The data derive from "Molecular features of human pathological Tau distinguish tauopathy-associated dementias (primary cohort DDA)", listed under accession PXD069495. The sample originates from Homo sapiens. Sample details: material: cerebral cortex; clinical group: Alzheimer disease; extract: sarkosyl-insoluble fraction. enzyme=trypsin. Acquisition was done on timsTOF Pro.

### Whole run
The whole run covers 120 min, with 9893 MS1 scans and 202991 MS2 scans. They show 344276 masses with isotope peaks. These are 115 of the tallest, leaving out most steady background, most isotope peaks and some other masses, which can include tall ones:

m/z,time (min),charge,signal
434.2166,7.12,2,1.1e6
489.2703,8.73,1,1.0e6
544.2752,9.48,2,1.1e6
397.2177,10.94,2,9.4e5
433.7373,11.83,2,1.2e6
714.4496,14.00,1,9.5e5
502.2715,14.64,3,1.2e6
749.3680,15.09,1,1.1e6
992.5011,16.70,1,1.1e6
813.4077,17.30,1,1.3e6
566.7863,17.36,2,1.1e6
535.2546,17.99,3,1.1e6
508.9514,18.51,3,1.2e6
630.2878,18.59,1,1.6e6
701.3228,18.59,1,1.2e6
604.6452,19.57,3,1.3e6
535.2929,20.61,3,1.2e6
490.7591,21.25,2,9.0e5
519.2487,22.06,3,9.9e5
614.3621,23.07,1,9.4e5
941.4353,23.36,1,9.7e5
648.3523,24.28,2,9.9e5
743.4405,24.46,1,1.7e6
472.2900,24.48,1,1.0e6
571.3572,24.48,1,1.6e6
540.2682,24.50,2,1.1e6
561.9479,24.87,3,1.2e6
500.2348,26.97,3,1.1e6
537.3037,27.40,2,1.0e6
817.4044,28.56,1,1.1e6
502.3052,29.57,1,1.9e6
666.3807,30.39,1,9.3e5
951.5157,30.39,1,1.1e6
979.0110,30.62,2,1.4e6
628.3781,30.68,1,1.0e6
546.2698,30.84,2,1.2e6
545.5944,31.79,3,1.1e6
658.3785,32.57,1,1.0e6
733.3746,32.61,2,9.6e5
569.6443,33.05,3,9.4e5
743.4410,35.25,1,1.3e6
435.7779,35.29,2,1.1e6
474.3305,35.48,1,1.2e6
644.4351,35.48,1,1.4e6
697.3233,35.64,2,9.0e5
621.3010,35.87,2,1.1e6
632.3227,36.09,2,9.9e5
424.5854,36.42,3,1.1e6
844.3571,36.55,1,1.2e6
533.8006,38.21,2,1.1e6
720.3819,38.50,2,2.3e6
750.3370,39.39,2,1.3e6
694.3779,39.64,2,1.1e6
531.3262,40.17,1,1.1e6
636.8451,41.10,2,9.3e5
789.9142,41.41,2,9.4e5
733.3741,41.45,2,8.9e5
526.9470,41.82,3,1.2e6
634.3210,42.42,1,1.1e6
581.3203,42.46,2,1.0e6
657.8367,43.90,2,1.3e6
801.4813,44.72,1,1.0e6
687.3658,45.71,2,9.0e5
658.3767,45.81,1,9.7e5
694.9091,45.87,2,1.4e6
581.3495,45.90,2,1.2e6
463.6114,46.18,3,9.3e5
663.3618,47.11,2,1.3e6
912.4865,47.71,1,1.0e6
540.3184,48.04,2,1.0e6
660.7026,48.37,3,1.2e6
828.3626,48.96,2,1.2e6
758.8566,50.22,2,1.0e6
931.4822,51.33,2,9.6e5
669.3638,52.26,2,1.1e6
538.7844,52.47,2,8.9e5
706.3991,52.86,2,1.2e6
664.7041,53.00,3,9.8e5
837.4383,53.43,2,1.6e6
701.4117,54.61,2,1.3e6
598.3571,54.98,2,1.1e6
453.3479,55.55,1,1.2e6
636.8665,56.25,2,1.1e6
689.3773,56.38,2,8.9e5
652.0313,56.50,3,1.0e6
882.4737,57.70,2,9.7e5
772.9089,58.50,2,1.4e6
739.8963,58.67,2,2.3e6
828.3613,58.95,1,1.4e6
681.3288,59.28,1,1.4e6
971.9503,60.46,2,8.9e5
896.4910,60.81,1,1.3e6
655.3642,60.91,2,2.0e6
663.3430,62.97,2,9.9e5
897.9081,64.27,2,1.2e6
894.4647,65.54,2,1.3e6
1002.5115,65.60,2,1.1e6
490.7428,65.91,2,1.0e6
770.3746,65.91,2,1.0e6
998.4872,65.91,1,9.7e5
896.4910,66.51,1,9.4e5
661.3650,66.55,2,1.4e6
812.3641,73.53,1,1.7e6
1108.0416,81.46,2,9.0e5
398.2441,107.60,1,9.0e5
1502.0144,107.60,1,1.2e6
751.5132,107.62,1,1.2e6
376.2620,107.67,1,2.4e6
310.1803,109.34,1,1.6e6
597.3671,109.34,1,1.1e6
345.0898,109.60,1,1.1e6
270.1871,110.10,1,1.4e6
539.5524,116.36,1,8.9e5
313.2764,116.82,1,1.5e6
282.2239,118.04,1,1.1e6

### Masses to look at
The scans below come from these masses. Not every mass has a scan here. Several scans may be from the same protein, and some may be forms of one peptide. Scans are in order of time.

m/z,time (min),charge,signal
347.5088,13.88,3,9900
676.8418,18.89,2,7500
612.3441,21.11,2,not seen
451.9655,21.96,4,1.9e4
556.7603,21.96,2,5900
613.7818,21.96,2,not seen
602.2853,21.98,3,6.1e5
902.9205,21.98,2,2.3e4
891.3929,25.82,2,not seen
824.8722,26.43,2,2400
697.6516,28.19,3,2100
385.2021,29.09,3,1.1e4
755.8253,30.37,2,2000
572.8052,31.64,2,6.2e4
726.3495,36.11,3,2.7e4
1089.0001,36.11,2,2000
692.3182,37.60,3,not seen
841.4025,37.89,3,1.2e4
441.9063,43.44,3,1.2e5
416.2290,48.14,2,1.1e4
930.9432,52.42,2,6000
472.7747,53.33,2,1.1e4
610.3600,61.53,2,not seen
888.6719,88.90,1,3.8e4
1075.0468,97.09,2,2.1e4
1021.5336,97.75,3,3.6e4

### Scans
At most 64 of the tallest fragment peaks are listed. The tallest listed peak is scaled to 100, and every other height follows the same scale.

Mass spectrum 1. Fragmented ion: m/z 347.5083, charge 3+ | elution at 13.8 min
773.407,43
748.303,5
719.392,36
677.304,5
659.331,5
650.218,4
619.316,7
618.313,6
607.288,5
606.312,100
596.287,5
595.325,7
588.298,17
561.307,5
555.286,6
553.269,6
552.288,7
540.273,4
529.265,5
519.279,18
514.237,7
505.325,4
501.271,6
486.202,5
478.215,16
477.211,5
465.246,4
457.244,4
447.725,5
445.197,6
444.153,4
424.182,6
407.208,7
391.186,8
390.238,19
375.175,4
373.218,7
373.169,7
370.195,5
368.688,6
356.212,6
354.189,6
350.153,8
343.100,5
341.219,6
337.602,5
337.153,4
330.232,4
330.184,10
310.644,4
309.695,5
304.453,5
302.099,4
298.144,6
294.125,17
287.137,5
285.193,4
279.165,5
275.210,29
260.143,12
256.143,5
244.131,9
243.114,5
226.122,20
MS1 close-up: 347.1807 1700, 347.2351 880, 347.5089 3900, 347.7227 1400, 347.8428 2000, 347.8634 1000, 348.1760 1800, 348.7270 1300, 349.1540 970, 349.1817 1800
Ions assigned:
y2 +KK 275.210
y3 +D 390.238
y4 +E 519.279
y4²⁺ 260.143
y5 +S 606.312
y6 +L 719.392
y4-H2O 501.271
y5-H2O 588.298
b6-H2O 748.303
a2 294.125
a3 407.208
internal DK 244.131
internal LSED 445.197
Leading candidate: FC[Propionamide]LSEDKK
Assignment confidence: 0.99
From: Cofilin-1 (CFL1, P23528)

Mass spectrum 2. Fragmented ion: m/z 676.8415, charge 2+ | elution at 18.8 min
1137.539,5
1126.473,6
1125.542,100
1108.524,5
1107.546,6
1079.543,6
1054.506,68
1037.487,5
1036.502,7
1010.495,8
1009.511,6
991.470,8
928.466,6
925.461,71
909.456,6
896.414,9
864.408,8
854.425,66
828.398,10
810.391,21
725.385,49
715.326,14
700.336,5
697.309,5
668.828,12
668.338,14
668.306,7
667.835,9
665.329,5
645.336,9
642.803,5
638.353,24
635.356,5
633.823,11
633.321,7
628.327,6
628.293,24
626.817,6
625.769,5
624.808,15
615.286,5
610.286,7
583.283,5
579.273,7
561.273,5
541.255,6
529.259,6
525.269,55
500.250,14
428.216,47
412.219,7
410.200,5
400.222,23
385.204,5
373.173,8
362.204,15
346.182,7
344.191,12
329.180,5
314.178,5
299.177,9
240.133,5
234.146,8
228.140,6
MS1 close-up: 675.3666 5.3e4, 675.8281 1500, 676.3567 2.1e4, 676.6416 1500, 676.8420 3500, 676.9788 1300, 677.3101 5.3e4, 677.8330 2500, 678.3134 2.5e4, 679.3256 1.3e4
Ions assigned: none
Leading candidate: no confident match

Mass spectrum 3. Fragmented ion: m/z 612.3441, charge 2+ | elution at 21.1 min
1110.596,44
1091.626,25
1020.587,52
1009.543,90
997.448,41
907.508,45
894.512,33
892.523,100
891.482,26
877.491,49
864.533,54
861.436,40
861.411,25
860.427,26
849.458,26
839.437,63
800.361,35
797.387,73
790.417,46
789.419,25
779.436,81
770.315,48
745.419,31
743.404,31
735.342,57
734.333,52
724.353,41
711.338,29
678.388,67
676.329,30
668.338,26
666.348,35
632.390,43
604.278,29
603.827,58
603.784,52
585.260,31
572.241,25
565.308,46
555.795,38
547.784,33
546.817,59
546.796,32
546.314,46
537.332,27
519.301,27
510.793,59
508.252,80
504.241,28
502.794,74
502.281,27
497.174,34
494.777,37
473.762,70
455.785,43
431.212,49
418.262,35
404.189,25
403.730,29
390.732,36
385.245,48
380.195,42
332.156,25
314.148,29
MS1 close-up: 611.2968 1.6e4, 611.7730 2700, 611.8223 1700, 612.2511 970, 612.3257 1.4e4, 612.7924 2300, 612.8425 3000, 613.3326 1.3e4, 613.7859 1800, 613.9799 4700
Ions assigned:
y3 +QAN 332.156
y6 +HEL 711.338
y7 +K 839.437
y9 +GI 1009.543
y10 +T 1110.596
y10²⁺ 555.795
b4 385.245
b7 +KHE 779.436
b8 +L 892.523
b9 +Q 1020.587
b9²⁺ 510.793
b10 +A 1091.626
b10²⁺ 546.314
y3-H2O 314.148
y10-H2O²⁺ 546.796
b6-H2O 632.390
b9-NH3²⁺ 502.281
a8 864.533
precursor-NH3²⁺ 603.827
internal HEL 380.195
internal HELQ 508.252
b10²⁺+i 546.817
Leading candidate: LTGIKHELQAN
Assignment confidence: 0.99
From: Cofilin-1 (CFL1, P23528)

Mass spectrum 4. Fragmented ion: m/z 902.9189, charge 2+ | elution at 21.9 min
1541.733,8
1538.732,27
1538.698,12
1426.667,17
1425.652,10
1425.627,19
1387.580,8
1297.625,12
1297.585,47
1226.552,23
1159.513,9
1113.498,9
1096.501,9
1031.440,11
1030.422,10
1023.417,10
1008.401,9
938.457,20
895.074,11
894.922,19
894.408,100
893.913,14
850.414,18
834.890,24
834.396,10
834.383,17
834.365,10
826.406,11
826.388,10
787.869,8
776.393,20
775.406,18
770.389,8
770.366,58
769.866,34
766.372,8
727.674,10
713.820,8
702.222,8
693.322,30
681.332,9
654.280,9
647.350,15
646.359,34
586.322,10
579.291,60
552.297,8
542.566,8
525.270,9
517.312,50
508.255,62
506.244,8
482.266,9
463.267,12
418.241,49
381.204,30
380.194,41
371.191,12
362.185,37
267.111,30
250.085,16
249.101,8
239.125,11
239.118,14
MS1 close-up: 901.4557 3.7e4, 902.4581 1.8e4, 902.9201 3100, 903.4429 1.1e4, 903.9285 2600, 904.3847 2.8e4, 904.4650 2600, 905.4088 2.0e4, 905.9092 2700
Ions assigned:
y3 +KDR 418.241
y4 +V 517.312
y5 +E 646.359
y6 +E 775.406
y7 +Y 938.457
y9 +NC[Propionamide] 1226.552
y10 +A 1297.585
y11 +Q 1425.652
y12 +L 1538.732
y12²⁺ 769.866
y13²⁺ +E 834.383
b2 +HE 267.111
b3 +L 380.194
b4 +Q 508.255
b5 +A 579.291
b6 +N 693.322
b8 +C[Propionamide]Y 1030.422
b11 +EEV 1387.580
b2-H2O 249.101
b3-H2O 362.185
a2 239.118
precursor-H2O²⁺ 893.913
precursor-NH3²⁺ 894.408
internal ELQ 371.191
y12²⁺+i 770.366
y13²⁺+i 834.890
y11+i 1426.667
Leading candidate: HELQANC[Propionamide]YEEVKDR
Assignment confidence: 0.99
From: Cofilin-1 (CFL1, P23528)

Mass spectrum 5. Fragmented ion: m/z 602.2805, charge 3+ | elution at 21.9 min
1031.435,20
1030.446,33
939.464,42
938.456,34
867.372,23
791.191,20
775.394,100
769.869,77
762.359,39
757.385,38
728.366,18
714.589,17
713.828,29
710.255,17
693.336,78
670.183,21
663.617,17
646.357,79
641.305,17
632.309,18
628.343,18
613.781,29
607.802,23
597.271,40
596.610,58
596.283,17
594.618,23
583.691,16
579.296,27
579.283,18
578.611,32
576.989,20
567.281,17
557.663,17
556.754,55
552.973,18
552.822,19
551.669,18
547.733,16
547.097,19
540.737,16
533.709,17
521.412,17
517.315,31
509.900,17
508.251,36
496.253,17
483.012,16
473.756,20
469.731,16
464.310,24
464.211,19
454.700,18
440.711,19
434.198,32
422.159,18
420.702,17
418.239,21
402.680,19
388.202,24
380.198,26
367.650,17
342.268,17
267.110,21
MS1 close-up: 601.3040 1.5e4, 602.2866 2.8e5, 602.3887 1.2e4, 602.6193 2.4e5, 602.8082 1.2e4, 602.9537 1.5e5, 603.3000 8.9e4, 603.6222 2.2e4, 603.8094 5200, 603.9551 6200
The same neutral mass as scan 4, at another charge and at about the same time. Shared peaks include that scan's b5, b6, y3, y4, y5, y6, y7 and y12²⁺.
Ions assigned:
y3 +KDR 418.239
y4 +V 517.315
y5 +E 646.357
y6 +E 775.394
y6²⁺ 388.202
y7 +Y 938.456
y7²⁺ 469.731
y8²⁺ +C[Propionamide] 556.754
y9²⁺ +N 613.781
y12²⁺ +LQA 769.869
b2 +HE 267.110
b3 +L 380.198
b4 +Q 508.251
b5 +A 579.283
b6 +N 693.336
b7 +C[Propionamide] 867.372
b7²⁺ 434.198
b8 +Y 1030.446
y5-H2O 628.343
y6-H2O 757.385
precursor-H2O³⁺ 596.283
precursor-NH3³⁺ 596.610
internal YEE 422.159
Leading candidate: HELQANC[Propionamide]YEEVKDR
Assignment confidence: 0.99
From: Cofilin-1 (CFL1, P23528)

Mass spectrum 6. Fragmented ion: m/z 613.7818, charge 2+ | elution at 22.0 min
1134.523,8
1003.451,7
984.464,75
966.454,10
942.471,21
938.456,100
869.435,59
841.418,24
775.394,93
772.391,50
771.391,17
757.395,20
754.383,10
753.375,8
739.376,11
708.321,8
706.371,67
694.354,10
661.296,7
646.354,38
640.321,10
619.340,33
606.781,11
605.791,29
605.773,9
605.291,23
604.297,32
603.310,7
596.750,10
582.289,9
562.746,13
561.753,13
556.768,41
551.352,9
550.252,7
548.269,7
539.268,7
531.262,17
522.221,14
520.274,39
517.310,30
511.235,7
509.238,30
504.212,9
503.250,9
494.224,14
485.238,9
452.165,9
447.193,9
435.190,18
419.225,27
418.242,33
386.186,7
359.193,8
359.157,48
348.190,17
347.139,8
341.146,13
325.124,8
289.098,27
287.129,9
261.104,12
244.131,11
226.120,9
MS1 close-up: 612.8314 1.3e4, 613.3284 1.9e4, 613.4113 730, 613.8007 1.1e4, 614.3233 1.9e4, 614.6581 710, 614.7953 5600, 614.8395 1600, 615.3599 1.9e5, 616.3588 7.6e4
Compared with scan 5, this peptide measures about 578.27 Da lighter. Shared peaks include scan 5's y3, y4, y5, y6 and y7. Shifted by that mass: that scan's b7 to 289.098 (b2 here), b8 to 452.165 (b3 here).
Ions assigned:
y3 +KDR 418.242
y4 +V 517.310
y5 +E 646.354
y6 +E 775.394
y7 +Y 938.456
b2 +NC[Propionamide] 289.098
b3 +Y 452.165
y6-H2O 757.395
a2 261.104
Leading candidate: NC[Propionamide]YEEVKDR
Assignment confidence: 0.99
From: Cofilin-1 (CFL1, P23528)

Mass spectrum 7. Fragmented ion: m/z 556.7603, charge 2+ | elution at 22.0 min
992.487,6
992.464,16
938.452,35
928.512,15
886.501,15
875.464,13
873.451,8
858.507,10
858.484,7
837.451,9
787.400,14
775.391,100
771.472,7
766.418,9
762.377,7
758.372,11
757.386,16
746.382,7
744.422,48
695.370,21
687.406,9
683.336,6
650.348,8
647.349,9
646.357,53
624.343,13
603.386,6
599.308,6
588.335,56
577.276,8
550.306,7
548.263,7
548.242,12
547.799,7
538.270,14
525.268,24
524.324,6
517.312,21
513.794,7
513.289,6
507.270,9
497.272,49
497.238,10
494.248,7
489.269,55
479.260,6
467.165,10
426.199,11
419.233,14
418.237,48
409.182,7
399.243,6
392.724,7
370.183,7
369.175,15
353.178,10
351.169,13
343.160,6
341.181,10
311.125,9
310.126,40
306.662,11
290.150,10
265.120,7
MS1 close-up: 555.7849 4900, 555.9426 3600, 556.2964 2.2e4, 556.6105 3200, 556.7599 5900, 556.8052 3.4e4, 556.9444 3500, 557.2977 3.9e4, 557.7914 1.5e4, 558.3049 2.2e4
Compared with scan 6, the neutral mass is about 114.04 Da lighter. Shared peaks include that scan's y3, y4, y5, y6 and y7.
Ions assigned:
y2 +DR 290.150
y3 +K 418.237
y4 +V 517.312
y5 +E 646.357
y6 +E 775.391
y7 +Y 938.452
b3 +C[Propionamide]YE 467.165
y6-H2O 757.386
y6-NH3 758.372
a2 310.126
precursor-NH3²⁺ 548.242
Leading candidate: C[Propionamide]YEEVKDR
Assignment confidence: 0.99
From: Cofilin-1 (CFL1, P23528)

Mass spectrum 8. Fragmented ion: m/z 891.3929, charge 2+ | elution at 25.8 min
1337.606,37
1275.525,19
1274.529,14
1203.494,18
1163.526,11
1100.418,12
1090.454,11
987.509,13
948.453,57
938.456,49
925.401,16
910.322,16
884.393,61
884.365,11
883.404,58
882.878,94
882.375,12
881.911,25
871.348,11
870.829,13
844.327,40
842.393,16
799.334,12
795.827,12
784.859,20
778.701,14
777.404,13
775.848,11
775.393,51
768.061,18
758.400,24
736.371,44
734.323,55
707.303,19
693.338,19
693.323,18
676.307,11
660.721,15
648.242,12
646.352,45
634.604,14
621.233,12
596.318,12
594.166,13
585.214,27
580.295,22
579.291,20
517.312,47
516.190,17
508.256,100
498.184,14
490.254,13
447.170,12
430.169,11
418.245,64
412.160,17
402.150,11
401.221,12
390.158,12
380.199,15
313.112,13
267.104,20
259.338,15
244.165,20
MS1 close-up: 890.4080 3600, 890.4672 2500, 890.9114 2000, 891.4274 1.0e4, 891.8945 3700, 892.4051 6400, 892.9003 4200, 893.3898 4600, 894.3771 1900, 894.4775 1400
Compared with scan 5, this peptide measures about 23.05 Da lighter. Recurring here: scan 5's b4, b5, b6, y3, y4, y5, y6 and y7. Shifted by that mass: that scan's b7 to 844.327.
Ions assigned:
y3 +KDR 418.245
y4 +V 517.312
y5 +E 646.352
y6 +E 775.393
y7 +Y 938.456
y9 +NC[Trioxidation] 1203.494
y10 +A 1274.529
b2 +HE 267.104
b3 +L 380.199
b4 +Q 508.256
b5 +A 579.291
b6 +N 693.338
b7 +C[Trioxidation] 844.327
y3-NH3 401.221
b6-NH3 676.307
b13-NH3²⁺ 795.827
precursor-H2O²⁺ 882.375
precursor-NH3²⁺ 882.878
y10+i 1275.525
Leading candidate: HELQANC[Trioxidation]YEEVKDR
Assignment confidence: 0.90
From: Cofilin-1 (CFL1, P23528)

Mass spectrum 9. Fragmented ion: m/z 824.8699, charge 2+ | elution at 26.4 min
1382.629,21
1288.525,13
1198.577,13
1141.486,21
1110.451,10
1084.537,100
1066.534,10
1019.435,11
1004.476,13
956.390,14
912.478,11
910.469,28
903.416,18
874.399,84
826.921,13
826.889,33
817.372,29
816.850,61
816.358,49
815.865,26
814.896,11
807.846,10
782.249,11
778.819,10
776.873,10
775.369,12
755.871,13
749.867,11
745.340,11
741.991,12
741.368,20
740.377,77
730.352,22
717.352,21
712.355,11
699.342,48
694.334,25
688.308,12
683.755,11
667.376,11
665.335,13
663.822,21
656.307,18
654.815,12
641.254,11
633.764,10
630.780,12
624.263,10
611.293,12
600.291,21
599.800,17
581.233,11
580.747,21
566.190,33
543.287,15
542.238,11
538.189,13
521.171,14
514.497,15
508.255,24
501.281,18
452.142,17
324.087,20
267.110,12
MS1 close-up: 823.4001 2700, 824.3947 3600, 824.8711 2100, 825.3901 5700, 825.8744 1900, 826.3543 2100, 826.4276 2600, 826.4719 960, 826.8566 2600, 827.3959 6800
Compared with scan 4, this peptide measures about 156.10 Da lighter. The peaks in common include scan 4's b2 and b4. Shifted by that mass: scan 4's y10 to 1141.486 (y9 here), y12 to 1382.629 (y11 here).
Ions assigned:
y7 956.390
y9 +AN 1141.486
y11 +LQ 1382.629
b2 +HE 267.110
b4 +LQ 508.255
b10 1288.525
precursor-H2O²⁺ 815.865
precursor-NH3²⁺ 816.358
Leading candidate: HELQANC[Propionamide]YEEVKD
Assignment confidence: 0.50
From: Cofilin-1 (CFL1, P23528), if the peptide is right

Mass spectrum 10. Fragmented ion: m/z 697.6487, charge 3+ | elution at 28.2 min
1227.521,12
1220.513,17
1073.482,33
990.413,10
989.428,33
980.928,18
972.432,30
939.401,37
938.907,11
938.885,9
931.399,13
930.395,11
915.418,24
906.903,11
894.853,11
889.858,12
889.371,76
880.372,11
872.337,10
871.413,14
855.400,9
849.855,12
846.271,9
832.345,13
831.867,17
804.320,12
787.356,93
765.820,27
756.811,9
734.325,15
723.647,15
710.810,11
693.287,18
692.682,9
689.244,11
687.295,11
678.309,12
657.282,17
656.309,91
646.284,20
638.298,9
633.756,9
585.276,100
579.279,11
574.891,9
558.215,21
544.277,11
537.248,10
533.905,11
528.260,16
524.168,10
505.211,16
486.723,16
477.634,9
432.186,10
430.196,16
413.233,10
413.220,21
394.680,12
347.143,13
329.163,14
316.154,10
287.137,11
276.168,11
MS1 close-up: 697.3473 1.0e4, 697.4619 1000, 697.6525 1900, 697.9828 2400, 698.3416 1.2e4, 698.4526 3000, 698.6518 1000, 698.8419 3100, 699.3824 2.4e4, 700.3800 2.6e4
Ions assigned:
y2 +TR 276.168
y3 +H 413.220
y4 +D 528.260
y5 +G 585.276
y6 +A 656.309
y7 +M 787.356
y8 +Q 915.418
y9 +G 972.432
y9²⁺ 486.723
y10 +T 1073.482
y10²⁺ 537.248
y11 +M[Oxidation] 1220.513
y12²⁺ +A 646.284
y15²⁺ +DQQ 831.867
y16²⁺ +D 889.371
y17²⁺ +V 938.907
y18²⁺ +T 989.428
b8 871.413
y6-H2O 638.298
y14-NH3²⁺ 765.820
y16-H2O²⁺ 880.372
y17-CH4SO²⁺ 906.903
y17-NH3²⁺ 930.395
y18-NH3²⁺ 980.928
internal TGQ 287.137
internal TVD 316.154
internal QAM[Oxidation] 347.143
Leading candidate: LTVDDQQAM[Oxidation]TGQMAGDHTR
Assignment confidence: 0.99
From: Neurexin-1 (NRXN1, Q9ULB1)

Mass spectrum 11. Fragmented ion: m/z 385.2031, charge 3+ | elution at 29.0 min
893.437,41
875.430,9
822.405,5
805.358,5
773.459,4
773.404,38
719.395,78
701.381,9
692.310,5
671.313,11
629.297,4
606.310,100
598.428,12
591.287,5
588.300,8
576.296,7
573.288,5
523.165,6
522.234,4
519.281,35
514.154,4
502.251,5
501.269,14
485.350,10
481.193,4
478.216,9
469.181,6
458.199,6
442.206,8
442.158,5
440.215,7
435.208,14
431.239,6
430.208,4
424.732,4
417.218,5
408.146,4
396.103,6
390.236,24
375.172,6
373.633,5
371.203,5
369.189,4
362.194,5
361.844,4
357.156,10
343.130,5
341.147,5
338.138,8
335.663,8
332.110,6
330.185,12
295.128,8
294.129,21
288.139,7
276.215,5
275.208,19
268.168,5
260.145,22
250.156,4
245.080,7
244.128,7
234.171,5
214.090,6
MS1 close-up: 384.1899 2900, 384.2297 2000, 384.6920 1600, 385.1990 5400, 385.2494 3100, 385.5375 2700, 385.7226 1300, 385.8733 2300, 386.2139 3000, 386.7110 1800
Compared with scan 1, this peptide measures about 113.08 Da heavier. Shared peaks include that scan's y2, y3, y4, y4²⁺, y5 and y6.
Ions assigned:
y2 +KK 275.208
y3 +D 390.236
y4 +E 519.281
y4²⁺ 260.145
y5 +S 606.310
y6 +L 719.395
y7 +C[Propionamide] 893.437
b3 +LFC[Propionamide] 435.208
y4-H2O 501.269
y4-NH3 502.251
y5-H2O 588.300
y6-H2O 701.381
y7-H2O 875.430
internal DK 244.128
internal ED 245.080
internal C[Propionamide]L 288.139
internal SED 332.110
internal C[Propionamide]LS 375.172
Leading candidate: LFC[Propionamide]LSEDKK
Assignment confidence: 0.99
From: Cofilin-1 (CFL1, P23528)

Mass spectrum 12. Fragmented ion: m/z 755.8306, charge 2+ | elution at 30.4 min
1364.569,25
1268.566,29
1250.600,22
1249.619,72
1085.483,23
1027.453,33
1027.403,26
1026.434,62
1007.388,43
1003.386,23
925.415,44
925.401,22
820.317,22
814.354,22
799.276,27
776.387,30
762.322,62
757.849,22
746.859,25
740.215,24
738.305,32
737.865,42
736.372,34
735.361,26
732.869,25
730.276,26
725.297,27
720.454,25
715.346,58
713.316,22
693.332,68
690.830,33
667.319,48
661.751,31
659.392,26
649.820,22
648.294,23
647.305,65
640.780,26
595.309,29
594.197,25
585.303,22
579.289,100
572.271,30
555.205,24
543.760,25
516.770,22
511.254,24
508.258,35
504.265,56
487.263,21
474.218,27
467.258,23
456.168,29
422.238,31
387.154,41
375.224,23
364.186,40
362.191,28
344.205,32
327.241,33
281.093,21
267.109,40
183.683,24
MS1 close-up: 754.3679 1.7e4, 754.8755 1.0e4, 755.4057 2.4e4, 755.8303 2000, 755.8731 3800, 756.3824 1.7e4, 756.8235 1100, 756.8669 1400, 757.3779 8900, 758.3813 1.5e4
Compared with scan 8, the neutral mass is about 271.12 Da lighter. The peaks in common include scan 8's b2, b5 and b6. Moved by the same mass: that scan's y5 to 375.224 (y3 here), y6 to 504.265 (y4 here).
Ions assigned:
y3 +EVK 375.224
y4 +E 504.265
b2 +HE 267.109
b5 +LQA 579.289
b6 +N 693.332
b8 +C[Trioxidation]Y 1007.388
Leading candidate: HELQANC[Trioxidation]YEEVK
Assignment confidence: 0.85
From: Cofilin-1 (CFL1, P23528)

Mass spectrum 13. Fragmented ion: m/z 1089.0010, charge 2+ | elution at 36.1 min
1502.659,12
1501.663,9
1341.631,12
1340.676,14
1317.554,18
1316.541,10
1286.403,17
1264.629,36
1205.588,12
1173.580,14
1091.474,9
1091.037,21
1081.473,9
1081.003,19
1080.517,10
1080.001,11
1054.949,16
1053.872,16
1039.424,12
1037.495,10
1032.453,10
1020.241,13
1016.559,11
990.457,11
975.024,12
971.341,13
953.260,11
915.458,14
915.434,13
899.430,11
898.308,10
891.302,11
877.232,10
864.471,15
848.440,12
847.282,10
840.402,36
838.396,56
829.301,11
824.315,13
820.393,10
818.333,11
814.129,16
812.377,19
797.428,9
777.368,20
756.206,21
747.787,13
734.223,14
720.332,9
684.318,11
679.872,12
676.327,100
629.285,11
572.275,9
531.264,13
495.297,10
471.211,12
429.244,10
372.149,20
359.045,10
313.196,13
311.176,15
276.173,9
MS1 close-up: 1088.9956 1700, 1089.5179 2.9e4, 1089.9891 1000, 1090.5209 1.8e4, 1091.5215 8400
Ions assigned:
y6 676.327
y7 +T 777.368
y18²⁺ 1032.453
b7 684.318
b8 +I 797.428
b13 1501.663
precursor-H2O²⁺ 1080.001
b13+i 1502.659
Leading candidate: LQAQDAGIYEC[Propionamide]HTPSTDTR
Assignment confidence: 0.90
From: Immunoglobulin superfamily member 8 (IGSF8, Q969P0)

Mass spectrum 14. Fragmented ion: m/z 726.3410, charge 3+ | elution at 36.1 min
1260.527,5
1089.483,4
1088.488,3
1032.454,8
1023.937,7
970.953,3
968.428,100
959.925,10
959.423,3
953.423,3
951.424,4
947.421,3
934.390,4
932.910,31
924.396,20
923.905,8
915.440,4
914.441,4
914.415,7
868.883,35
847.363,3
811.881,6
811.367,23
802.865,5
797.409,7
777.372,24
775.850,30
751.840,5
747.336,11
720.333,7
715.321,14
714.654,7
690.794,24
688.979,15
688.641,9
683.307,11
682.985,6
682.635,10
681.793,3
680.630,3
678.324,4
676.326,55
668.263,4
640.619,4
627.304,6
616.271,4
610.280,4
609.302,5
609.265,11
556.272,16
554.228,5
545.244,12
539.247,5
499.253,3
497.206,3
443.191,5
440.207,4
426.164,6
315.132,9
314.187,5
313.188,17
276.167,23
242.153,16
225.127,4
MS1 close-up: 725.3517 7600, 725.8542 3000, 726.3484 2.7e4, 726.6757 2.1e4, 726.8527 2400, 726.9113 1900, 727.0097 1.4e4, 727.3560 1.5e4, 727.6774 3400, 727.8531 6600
The same neutral mass as scan 13, in a different charge state and at about the same time. Recurring here: that scan's b8, y6, y7 and y18²⁺.
Ions assigned:
y2 +TR 276.167
y6 676.326
y7 +T 777.372
y8 +H 914.441
y9 +C[Propionamide] 1088.488
y10²⁺ +E 609.265
y11²⁺ +Y 690.794
y12²⁺ +I 747.336
y13²⁺ +G 775.850
y14²⁺ +A 811.367
y15²⁺ +D 868.883
y16²⁺ +Q 932.910
y17²⁺ +A 968.428
y18²⁺ +Q 1032.454
y18³⁺ 688.641
b2 +LQ 242.153
b3 +A 313.188
b5 +QD 556.272
b6 +A 627.304
b8 +GI 797.409
b17²⁺ 951.424
y11-H2O²⁺ 681.793
y14-NH3²⁺ 802.865
y16-H2O²⁺ 923.905
y16-NH3²⁺ 924.396
y17-H2O²⁺ 959.423
y17-NH3²⁺ 959.925
y18-NH3²⁺ 1023.937
b2-NH3 225.127
b5-NH3 539.247
b6-H2O 609.302
b6-NH3 610.280
precursor-H2O³⁺ 720.333
internal AQD 315.132
internal QAQD 443.191
y18³⁺+i 688.979
y9+i 1089.483
Leading candidate: LQAQDAGIYEC[Propionamide]HTPSTDTR
Assignment confidence: 0.99
From: Immunoglobulin superfamily member 8 (IGSF8, Q969P0)

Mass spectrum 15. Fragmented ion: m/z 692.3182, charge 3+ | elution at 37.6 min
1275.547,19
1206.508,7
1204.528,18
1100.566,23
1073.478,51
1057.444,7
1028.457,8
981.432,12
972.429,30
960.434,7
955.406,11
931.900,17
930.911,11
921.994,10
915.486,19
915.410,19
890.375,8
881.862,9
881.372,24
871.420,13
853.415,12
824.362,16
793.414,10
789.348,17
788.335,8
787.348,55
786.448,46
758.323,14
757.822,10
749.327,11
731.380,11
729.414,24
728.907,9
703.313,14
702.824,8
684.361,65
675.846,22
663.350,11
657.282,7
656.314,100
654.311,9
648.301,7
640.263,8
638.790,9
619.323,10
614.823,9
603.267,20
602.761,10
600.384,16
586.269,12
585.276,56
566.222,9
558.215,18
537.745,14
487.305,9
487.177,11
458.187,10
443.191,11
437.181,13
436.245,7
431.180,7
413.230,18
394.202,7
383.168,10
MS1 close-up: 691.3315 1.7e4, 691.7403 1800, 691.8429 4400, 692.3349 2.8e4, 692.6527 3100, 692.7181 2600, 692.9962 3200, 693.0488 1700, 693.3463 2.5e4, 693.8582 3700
Against scan 10, the neutral mass is about 15.99 Da lighter. Shared peaks include that scan's b8, y3, y5, y6, y7, y8, y9 and y10. Shifted by that mass, divided by the ion's charge: that scan's y11 to 1204.528, y16²⁺ to 881.372, y17²⁺ to 930.911, y18²⁺ to 981.432.
Ions assigned:
y3 +HTR 413.230
y5 +GD 585.276
y6 +A 656.314
y7 +M 787.348
y8 +Q 915.410
y9 +G 972.429
y10 +T 1073.478
y11 +M 1204.528
y11²⁺ 602.761
y12 +A 1275.547
y16²⁺ 881.372
y17²⁺ +V 930.911
y18²⁺ +T 981.432
b8 871.420
y9-NH3 955.406
y14-NH3²⁺ 757.822
b6-H2O 654.311
b8-H2O 853.415
internal TVDD 431.180
internal DQQA 443.191
internal VDDQ 458.187
internal DDQQ 487.177
y14-NH3²⁺+i 758.323
Leading candidate: LTVDDQQAMTGQMAGDHTR
Assignment confidence: 0.99
From: Neurexin-1 (NRXN1, Q9ULB1)

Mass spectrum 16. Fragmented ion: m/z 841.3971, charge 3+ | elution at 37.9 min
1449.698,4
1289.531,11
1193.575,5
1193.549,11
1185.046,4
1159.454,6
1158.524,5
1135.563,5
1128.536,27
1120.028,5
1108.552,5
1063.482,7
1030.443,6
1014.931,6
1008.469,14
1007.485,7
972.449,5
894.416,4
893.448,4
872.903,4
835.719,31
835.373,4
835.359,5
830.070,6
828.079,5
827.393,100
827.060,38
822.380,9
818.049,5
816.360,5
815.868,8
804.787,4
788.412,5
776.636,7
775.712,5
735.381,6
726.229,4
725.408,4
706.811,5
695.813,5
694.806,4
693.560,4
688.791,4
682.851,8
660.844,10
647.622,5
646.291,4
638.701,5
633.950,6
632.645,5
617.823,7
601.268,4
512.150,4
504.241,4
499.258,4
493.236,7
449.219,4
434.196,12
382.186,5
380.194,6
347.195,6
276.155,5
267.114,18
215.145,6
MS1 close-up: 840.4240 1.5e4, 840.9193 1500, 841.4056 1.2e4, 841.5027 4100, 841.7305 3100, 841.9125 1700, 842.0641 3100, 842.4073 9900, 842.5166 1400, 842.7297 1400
Compared with scan 4, the neutral mass is about 717.35 Da heavier. Recurring here: scan 4's b2, b3 and b8. Shifted by that mass, divided by the ion's charge: that scan's y3 to 1135.563 (y9 here), y12²⁺ to 1128.536 (y18²⁺ here).
Ions assigned:
y2 +EK 276.155
y3 +A 347.195
y6 +C[Propionamide]TL 735.381
y8 +DR[Deamidated] 1007.485
y8²⁺ 504.241
y9 +K 1135.563
y10²⁺ +V 617.823
y15²⁺ 972.449
y18²⁺ +LQA 1128.536
b2 +HE 267.114
b3 +L 380.194
b7²⁺ 434.196
b8 +Y 1030.443
b13²⁺ 815.868
b14²⁺ +R[Deamidated] 894.416
y17-NH3²⁺ 1063.482
y18-NH3²⁺ 1120.028
precursor-NH3³⁺ 835.719
Leading candidate: HELQANC[Propionamide]YEEVKDR[Deamidated]C[Propionamide]TLAEK
Assignment confidence: 0.90
From: Cofilin-1 (CFL1, P23528)

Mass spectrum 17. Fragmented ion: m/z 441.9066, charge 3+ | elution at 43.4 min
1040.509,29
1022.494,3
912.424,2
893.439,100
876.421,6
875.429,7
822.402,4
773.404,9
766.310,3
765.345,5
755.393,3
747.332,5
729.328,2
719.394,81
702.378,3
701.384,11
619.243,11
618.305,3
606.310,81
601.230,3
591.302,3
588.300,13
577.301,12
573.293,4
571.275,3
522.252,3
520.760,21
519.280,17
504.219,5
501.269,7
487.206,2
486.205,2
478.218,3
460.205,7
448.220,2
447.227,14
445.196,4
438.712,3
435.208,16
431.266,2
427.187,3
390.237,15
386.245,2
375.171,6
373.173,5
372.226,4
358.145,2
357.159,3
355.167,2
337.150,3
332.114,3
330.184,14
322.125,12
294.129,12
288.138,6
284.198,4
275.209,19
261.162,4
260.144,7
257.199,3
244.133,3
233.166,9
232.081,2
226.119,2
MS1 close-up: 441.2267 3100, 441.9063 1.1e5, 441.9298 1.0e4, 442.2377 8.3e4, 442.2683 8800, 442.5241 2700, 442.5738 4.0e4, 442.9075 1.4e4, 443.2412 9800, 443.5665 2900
Relative to scan 11, the neutral mass is about 170.11 Da heavier. Shared peaks include that scan's y2, y3, y4, y4²⁺, y5, y6 and y7.
Ions assigned:
y2 +KK 275.209
y3 +D 390.237
y4 +E 519.280
y4²⁺ 260.144
y5 +S 606.310
y6 +L 719.394
y7 +C[Propionamide] 893.439
y7²⁺ 447.227
y8 +F 1040.509
y8²⁺ 520.760
y9²⁺ +L 577.301
b3 +AVL 284.198
b4 +F 431.266
y2-H2O 257.199
y3-H2O 372.226
y4-H2O 501.269
y5-H2O 588.300
y6-H2O 701.384
y6-NH3 702.378
y7-H2O 875.429
y7-NH3 876.421
y7-NH3²⁺ 438.712
y8-H2O 1022.494
internal LF-CO 233.166
internal LF 261.162
internal C[Propionamide]L 288.138
internal FC[Propionamide]-CO 294.129
internal FC[Propionamide] 322.125
internal C[Propionamide]LS-H2O 357.159
internal EDK 373.173
internal C[Propionamide]LS 375.171
internal LFC[Propionamide] 435.208
internal LSED 445.196
internal SEDK 460.205
Leading candidate: AVLFC[Propionamide]LSEDKK
Assignment confidence: 0.99
From: Cofilin-1 (CFL1, P23528)

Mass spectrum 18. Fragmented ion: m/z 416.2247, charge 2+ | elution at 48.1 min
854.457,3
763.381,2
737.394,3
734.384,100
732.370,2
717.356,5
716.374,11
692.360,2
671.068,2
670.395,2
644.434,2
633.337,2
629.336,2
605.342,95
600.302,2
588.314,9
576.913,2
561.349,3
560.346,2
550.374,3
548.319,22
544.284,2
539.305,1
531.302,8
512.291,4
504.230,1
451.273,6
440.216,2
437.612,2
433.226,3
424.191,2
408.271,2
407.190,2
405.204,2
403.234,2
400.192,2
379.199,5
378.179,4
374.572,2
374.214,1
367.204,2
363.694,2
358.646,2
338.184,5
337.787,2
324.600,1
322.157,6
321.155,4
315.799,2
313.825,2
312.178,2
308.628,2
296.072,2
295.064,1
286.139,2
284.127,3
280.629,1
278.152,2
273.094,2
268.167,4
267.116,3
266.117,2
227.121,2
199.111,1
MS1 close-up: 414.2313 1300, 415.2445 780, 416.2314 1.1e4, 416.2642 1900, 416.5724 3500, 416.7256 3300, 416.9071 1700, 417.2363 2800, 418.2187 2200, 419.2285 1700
Ions assigned:
y2 +YR 338.184
y3 +L 451.273
y4 +P 548.319
y5 +G 605.342
y6 +E 734.384
b3 +PEG 284.127
y2-NH3 321.155
y4-NH3 531.302
y5-NH3 588.314
y6-H2O 716.374
y6-NH3 717.356
b3-H2O 266.117
a2 199.111
internal GPL 268.167
Leading candidate: PEGPLYR
Assignment confidence: 0.99
From: Immunoglobulin superfamily member 8 (IGSF8, Q969P0)

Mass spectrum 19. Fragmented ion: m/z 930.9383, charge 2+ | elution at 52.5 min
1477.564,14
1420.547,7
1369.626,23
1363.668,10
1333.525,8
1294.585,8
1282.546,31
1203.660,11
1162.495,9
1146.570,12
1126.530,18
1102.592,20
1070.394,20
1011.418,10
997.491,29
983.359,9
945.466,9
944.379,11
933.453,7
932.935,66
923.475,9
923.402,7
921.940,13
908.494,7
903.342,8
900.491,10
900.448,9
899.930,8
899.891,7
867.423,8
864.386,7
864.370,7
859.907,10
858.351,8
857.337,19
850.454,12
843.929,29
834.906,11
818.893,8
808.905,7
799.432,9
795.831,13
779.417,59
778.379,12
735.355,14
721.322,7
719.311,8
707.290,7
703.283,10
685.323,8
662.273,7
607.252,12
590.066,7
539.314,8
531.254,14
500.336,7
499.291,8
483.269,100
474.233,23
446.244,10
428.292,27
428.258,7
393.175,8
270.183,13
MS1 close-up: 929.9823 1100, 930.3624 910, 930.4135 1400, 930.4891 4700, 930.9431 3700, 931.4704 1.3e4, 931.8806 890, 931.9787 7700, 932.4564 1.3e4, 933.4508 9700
Ions assigned:
y5 483.269
y9 779.417
y10 +A 850.454
y11 +M[Oxidation] 997.491
y12 +E 1126.530
y14 +GW 1369.626
y14²⁺ 685.323
y16²⁺ +SV 778.379
y17²⁺ +Y 859.907
b4 393.175
b7 +VGW 735.355
b8 +E 864.386
b9 +M[Oxidation] 1011.418
y13-H2O 1294.585
b5-H2O 474.233
b6-H2O 531.254
precursor-H2O²⁺ 921.940
Leading candidate: AAYSVGWEM[Oxidation]APAGAPGPGR
Assignment confidence: 0.99
From: Immunoglobulin superfamily member 8 (IGSF8, Q969P0)

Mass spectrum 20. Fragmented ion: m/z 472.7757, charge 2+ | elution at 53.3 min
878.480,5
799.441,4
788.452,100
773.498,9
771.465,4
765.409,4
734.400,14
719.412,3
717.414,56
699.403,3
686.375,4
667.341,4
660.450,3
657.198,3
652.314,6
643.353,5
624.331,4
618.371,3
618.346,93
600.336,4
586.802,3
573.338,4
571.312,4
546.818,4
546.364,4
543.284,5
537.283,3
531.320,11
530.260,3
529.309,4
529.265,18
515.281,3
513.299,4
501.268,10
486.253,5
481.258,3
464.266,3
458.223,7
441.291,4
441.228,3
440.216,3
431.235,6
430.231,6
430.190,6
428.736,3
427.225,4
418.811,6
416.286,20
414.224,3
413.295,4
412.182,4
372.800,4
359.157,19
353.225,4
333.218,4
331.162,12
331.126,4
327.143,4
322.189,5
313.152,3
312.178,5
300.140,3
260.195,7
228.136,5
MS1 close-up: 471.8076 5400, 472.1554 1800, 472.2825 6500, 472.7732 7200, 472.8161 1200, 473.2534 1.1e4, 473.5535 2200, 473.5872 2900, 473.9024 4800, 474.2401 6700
Ions assigned:
y2 +IK 260.195
y4 +GV 416.286
y5 +D 531.320
y6 +S 618.346
y7 +V 717.414
y8 +A 788.452
b3 +GVA 228.136
b6 +VSD 529.265
y5-H2O 513.299
y6-H2O 600.336
y7-H2O 699.403
b8-H2O 667.341
a6 501.268
precursor-NH3²⁺ 464.266
internal VSDG 359.157
Leading candidate: GVAVSDGVIK
Assignment confidence: 0.99
From: Cofilin-1 (CFL1, P23528)

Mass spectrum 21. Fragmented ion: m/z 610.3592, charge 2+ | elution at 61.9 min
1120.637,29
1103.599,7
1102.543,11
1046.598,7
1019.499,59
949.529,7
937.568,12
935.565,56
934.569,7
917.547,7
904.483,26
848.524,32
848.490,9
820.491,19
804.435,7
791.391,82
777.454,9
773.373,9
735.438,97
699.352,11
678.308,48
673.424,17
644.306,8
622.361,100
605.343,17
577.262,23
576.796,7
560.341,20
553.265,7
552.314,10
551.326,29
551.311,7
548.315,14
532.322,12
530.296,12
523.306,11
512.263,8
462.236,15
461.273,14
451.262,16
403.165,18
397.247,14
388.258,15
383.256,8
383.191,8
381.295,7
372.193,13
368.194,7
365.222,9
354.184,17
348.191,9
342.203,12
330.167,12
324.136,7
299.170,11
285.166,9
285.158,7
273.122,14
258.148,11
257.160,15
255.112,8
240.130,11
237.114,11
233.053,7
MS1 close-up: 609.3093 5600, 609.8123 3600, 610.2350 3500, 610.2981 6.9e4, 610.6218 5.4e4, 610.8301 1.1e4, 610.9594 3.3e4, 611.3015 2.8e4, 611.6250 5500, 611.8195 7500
Ions assigned:
y3 +LQK 388.258
y4 +Y 551.311
y5 +A 622.361
y6 +I 735.438
y7 +I 848.524
y8 +S 935.565
y9²⁺ +Q 532.322
y10 +G 1120.637
b3 +VGQ 285.158
b4 +S 372.193
y2-NH3 258.148
y5-NH3 605.343
y8-H2O 917.547
y9-NH3 1046.598
y9-H2O²⁺ 523.306
y10-NH3 1103.599
y10-NH3²⁺ 552.314
b4-H2O 354.184
a3 257.160
internal GQS-H2O 255.112
internal GQS 273.122
Leading candidate: VGQSIIAYLQK
Assignment confidence: 0.99
From: Coatomer subunit alpha (COPA, P53621)

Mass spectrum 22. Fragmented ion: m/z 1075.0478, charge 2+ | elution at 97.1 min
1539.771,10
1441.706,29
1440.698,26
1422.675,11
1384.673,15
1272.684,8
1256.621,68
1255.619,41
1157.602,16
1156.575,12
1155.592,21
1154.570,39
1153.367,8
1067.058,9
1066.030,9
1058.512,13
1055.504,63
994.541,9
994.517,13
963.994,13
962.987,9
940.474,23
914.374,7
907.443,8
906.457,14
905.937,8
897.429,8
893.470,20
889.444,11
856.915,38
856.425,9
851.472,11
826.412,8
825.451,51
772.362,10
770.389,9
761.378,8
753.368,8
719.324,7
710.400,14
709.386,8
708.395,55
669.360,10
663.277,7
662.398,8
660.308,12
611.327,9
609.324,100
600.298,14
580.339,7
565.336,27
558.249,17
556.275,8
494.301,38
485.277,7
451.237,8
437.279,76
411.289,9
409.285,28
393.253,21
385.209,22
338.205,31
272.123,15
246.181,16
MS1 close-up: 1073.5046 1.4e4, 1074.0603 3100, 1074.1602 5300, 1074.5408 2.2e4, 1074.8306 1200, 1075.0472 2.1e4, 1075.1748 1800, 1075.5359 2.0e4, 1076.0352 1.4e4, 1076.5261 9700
Ions assigned: none
Leading candidate: no confident match

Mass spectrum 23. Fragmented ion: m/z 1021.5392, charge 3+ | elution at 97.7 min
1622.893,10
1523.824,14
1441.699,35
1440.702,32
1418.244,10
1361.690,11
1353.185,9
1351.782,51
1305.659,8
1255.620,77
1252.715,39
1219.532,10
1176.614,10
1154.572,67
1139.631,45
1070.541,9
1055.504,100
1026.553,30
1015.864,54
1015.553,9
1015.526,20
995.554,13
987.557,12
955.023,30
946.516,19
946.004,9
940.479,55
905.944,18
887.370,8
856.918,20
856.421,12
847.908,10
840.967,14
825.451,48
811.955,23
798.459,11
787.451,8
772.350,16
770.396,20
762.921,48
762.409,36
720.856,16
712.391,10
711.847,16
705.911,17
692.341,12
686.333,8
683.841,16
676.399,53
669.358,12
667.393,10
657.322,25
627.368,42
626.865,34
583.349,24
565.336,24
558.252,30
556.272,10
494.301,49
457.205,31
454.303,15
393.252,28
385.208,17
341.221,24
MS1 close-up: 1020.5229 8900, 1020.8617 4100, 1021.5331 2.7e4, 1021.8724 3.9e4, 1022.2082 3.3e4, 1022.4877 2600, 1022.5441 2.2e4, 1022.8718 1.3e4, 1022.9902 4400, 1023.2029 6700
Ions assigned:
y3 +FVK 393.252
y4 +T 494.301
y5 +A 565.336
y7 +PY 825.451
y8 +D 940.479
y9 +D 1055.504
y10 +V 1154.572
y11 +T 1255.620
y12²⁺ +Q 692.341
y13 +G 1440.702
y13²⁺ 720.856
y14²⁺ +V 770.396
y16²⁺ +GD 856.421
y17²⁺ +V 905.944
y25²⁺ 1361.690
y26²⁺ +I 1418.244
b3 +NII 341.221
b4 +L 454.303
b5 +E 583.349
b6 +E 712.391
b9 +GKE 1026.553
b10 +I 1139.631
b11 +L 1252.715
b11²⁺ 626.865
b12 +V 1351.782
b12²⁺ 676.399
b14 +GD 1523.824
b14²⁺ 762.409
b15 +V 1622.893
b15²⁺ 811.955
b18²⁺ +GQT 955.023
y12-NH3²⁺ 683.841
y13-H2O²⁺ 711.847
y16-NH3²⁺ 847.908
y25-NH3²⁺ 1353.185
b12-H2O²⁺ 667.393
b18-H2O²⁺ 946.004
b18-NH3²⁺ 946.516
b19-H2O²⁺ 995.554
precursor-H2O³⁺ 1015.526
precursor-NH3³⁺ 1015.864
internal LVGD 385.208
b11²⁺+i 627.368
y16²⁺+i 856.918
y13+i 1441.699
Leading candidate: NIILEEGKEILVGDVGQTVDDPYATFVK
Assignment confidence: 0.99
From: Cofilin-1 (CFL1, P23528)

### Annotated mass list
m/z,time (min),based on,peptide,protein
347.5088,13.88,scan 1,FC[Propionamide]LSEDKK,CFL1
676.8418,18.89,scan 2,unknown,-
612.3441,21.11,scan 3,LTGIKHELQAN,CFL1
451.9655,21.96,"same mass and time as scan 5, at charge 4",HELQANC[Propionamide]YEEVKDR,CFL1
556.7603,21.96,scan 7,C[Propionamide]YEEVKDR,CFL1
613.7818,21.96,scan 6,NC[Propionamide]YEEVKDR,CFL1
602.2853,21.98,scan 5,HELQANC[Propionamide]YEEVKDR,CFL1
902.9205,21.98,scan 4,HELQANC[Propionamide]YEEVKDR,CFL1
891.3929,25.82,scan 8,HELQANC[Trioxidation]YEEVKDR,CFL1
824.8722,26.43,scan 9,HELQANC[Propionamide]YEEVKD (uncertain),"CFL1, if the peptide is right"
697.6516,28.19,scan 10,LTVDDQQAM[Oxidation]TGQMAGDHTR,NRXN1
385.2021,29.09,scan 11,LFC[Propionamide]LSEDKK,CFL1
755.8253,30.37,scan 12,HELQANC[Trioxidation]YEEVK,CFL1
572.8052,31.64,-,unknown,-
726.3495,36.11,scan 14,LQAQDAGIYEC[Propionamide]HTPSTDTR,IGSF8
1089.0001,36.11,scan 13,LQAQDAGIYEC[Propionamide]HTPSTDTR,IGSF8
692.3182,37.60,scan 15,LTVDDQQAMTGQMAGDHTR,NRXN1
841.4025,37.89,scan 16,HELQANC[Propionamide]YEEVKDR[Deamidated]C[Propionamide]TLAEK,CFL1
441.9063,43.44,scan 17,AVLFC[Propionamide]LSEDKK,CFL1
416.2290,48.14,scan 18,PEGPLYR,IGSF8
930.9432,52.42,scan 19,AAYSVGWEM[Oxidation]APAGAPGPGR,IGSF8
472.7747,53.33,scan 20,GVAVSDGVIK,CFL1
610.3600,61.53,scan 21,VGQSIIAYLQK,COPA
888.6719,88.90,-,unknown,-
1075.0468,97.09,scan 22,unknown,-
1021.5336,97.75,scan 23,NIILEEGKEILVGDVGQTVDDPYATFVK,CFL1

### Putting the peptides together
- Scans 1, 3, 4, 5, 6, 7, 8, 11, 12, 16, 17, 20 and 23: 11 peptides of Cofilin-1 (CFL1, P23528). These scans cover residues 4-13, 35-73 and 128-152 of its 166 residues. Scan 9 may belong here too.
- Scans 13, 14, 18 and 19: 3 peptides of Immunoglobulin superfamily member 8 (IGSF8, Q969P0). These scans cover residues 33-39, 117-135 and 339-357 of its 613 residues.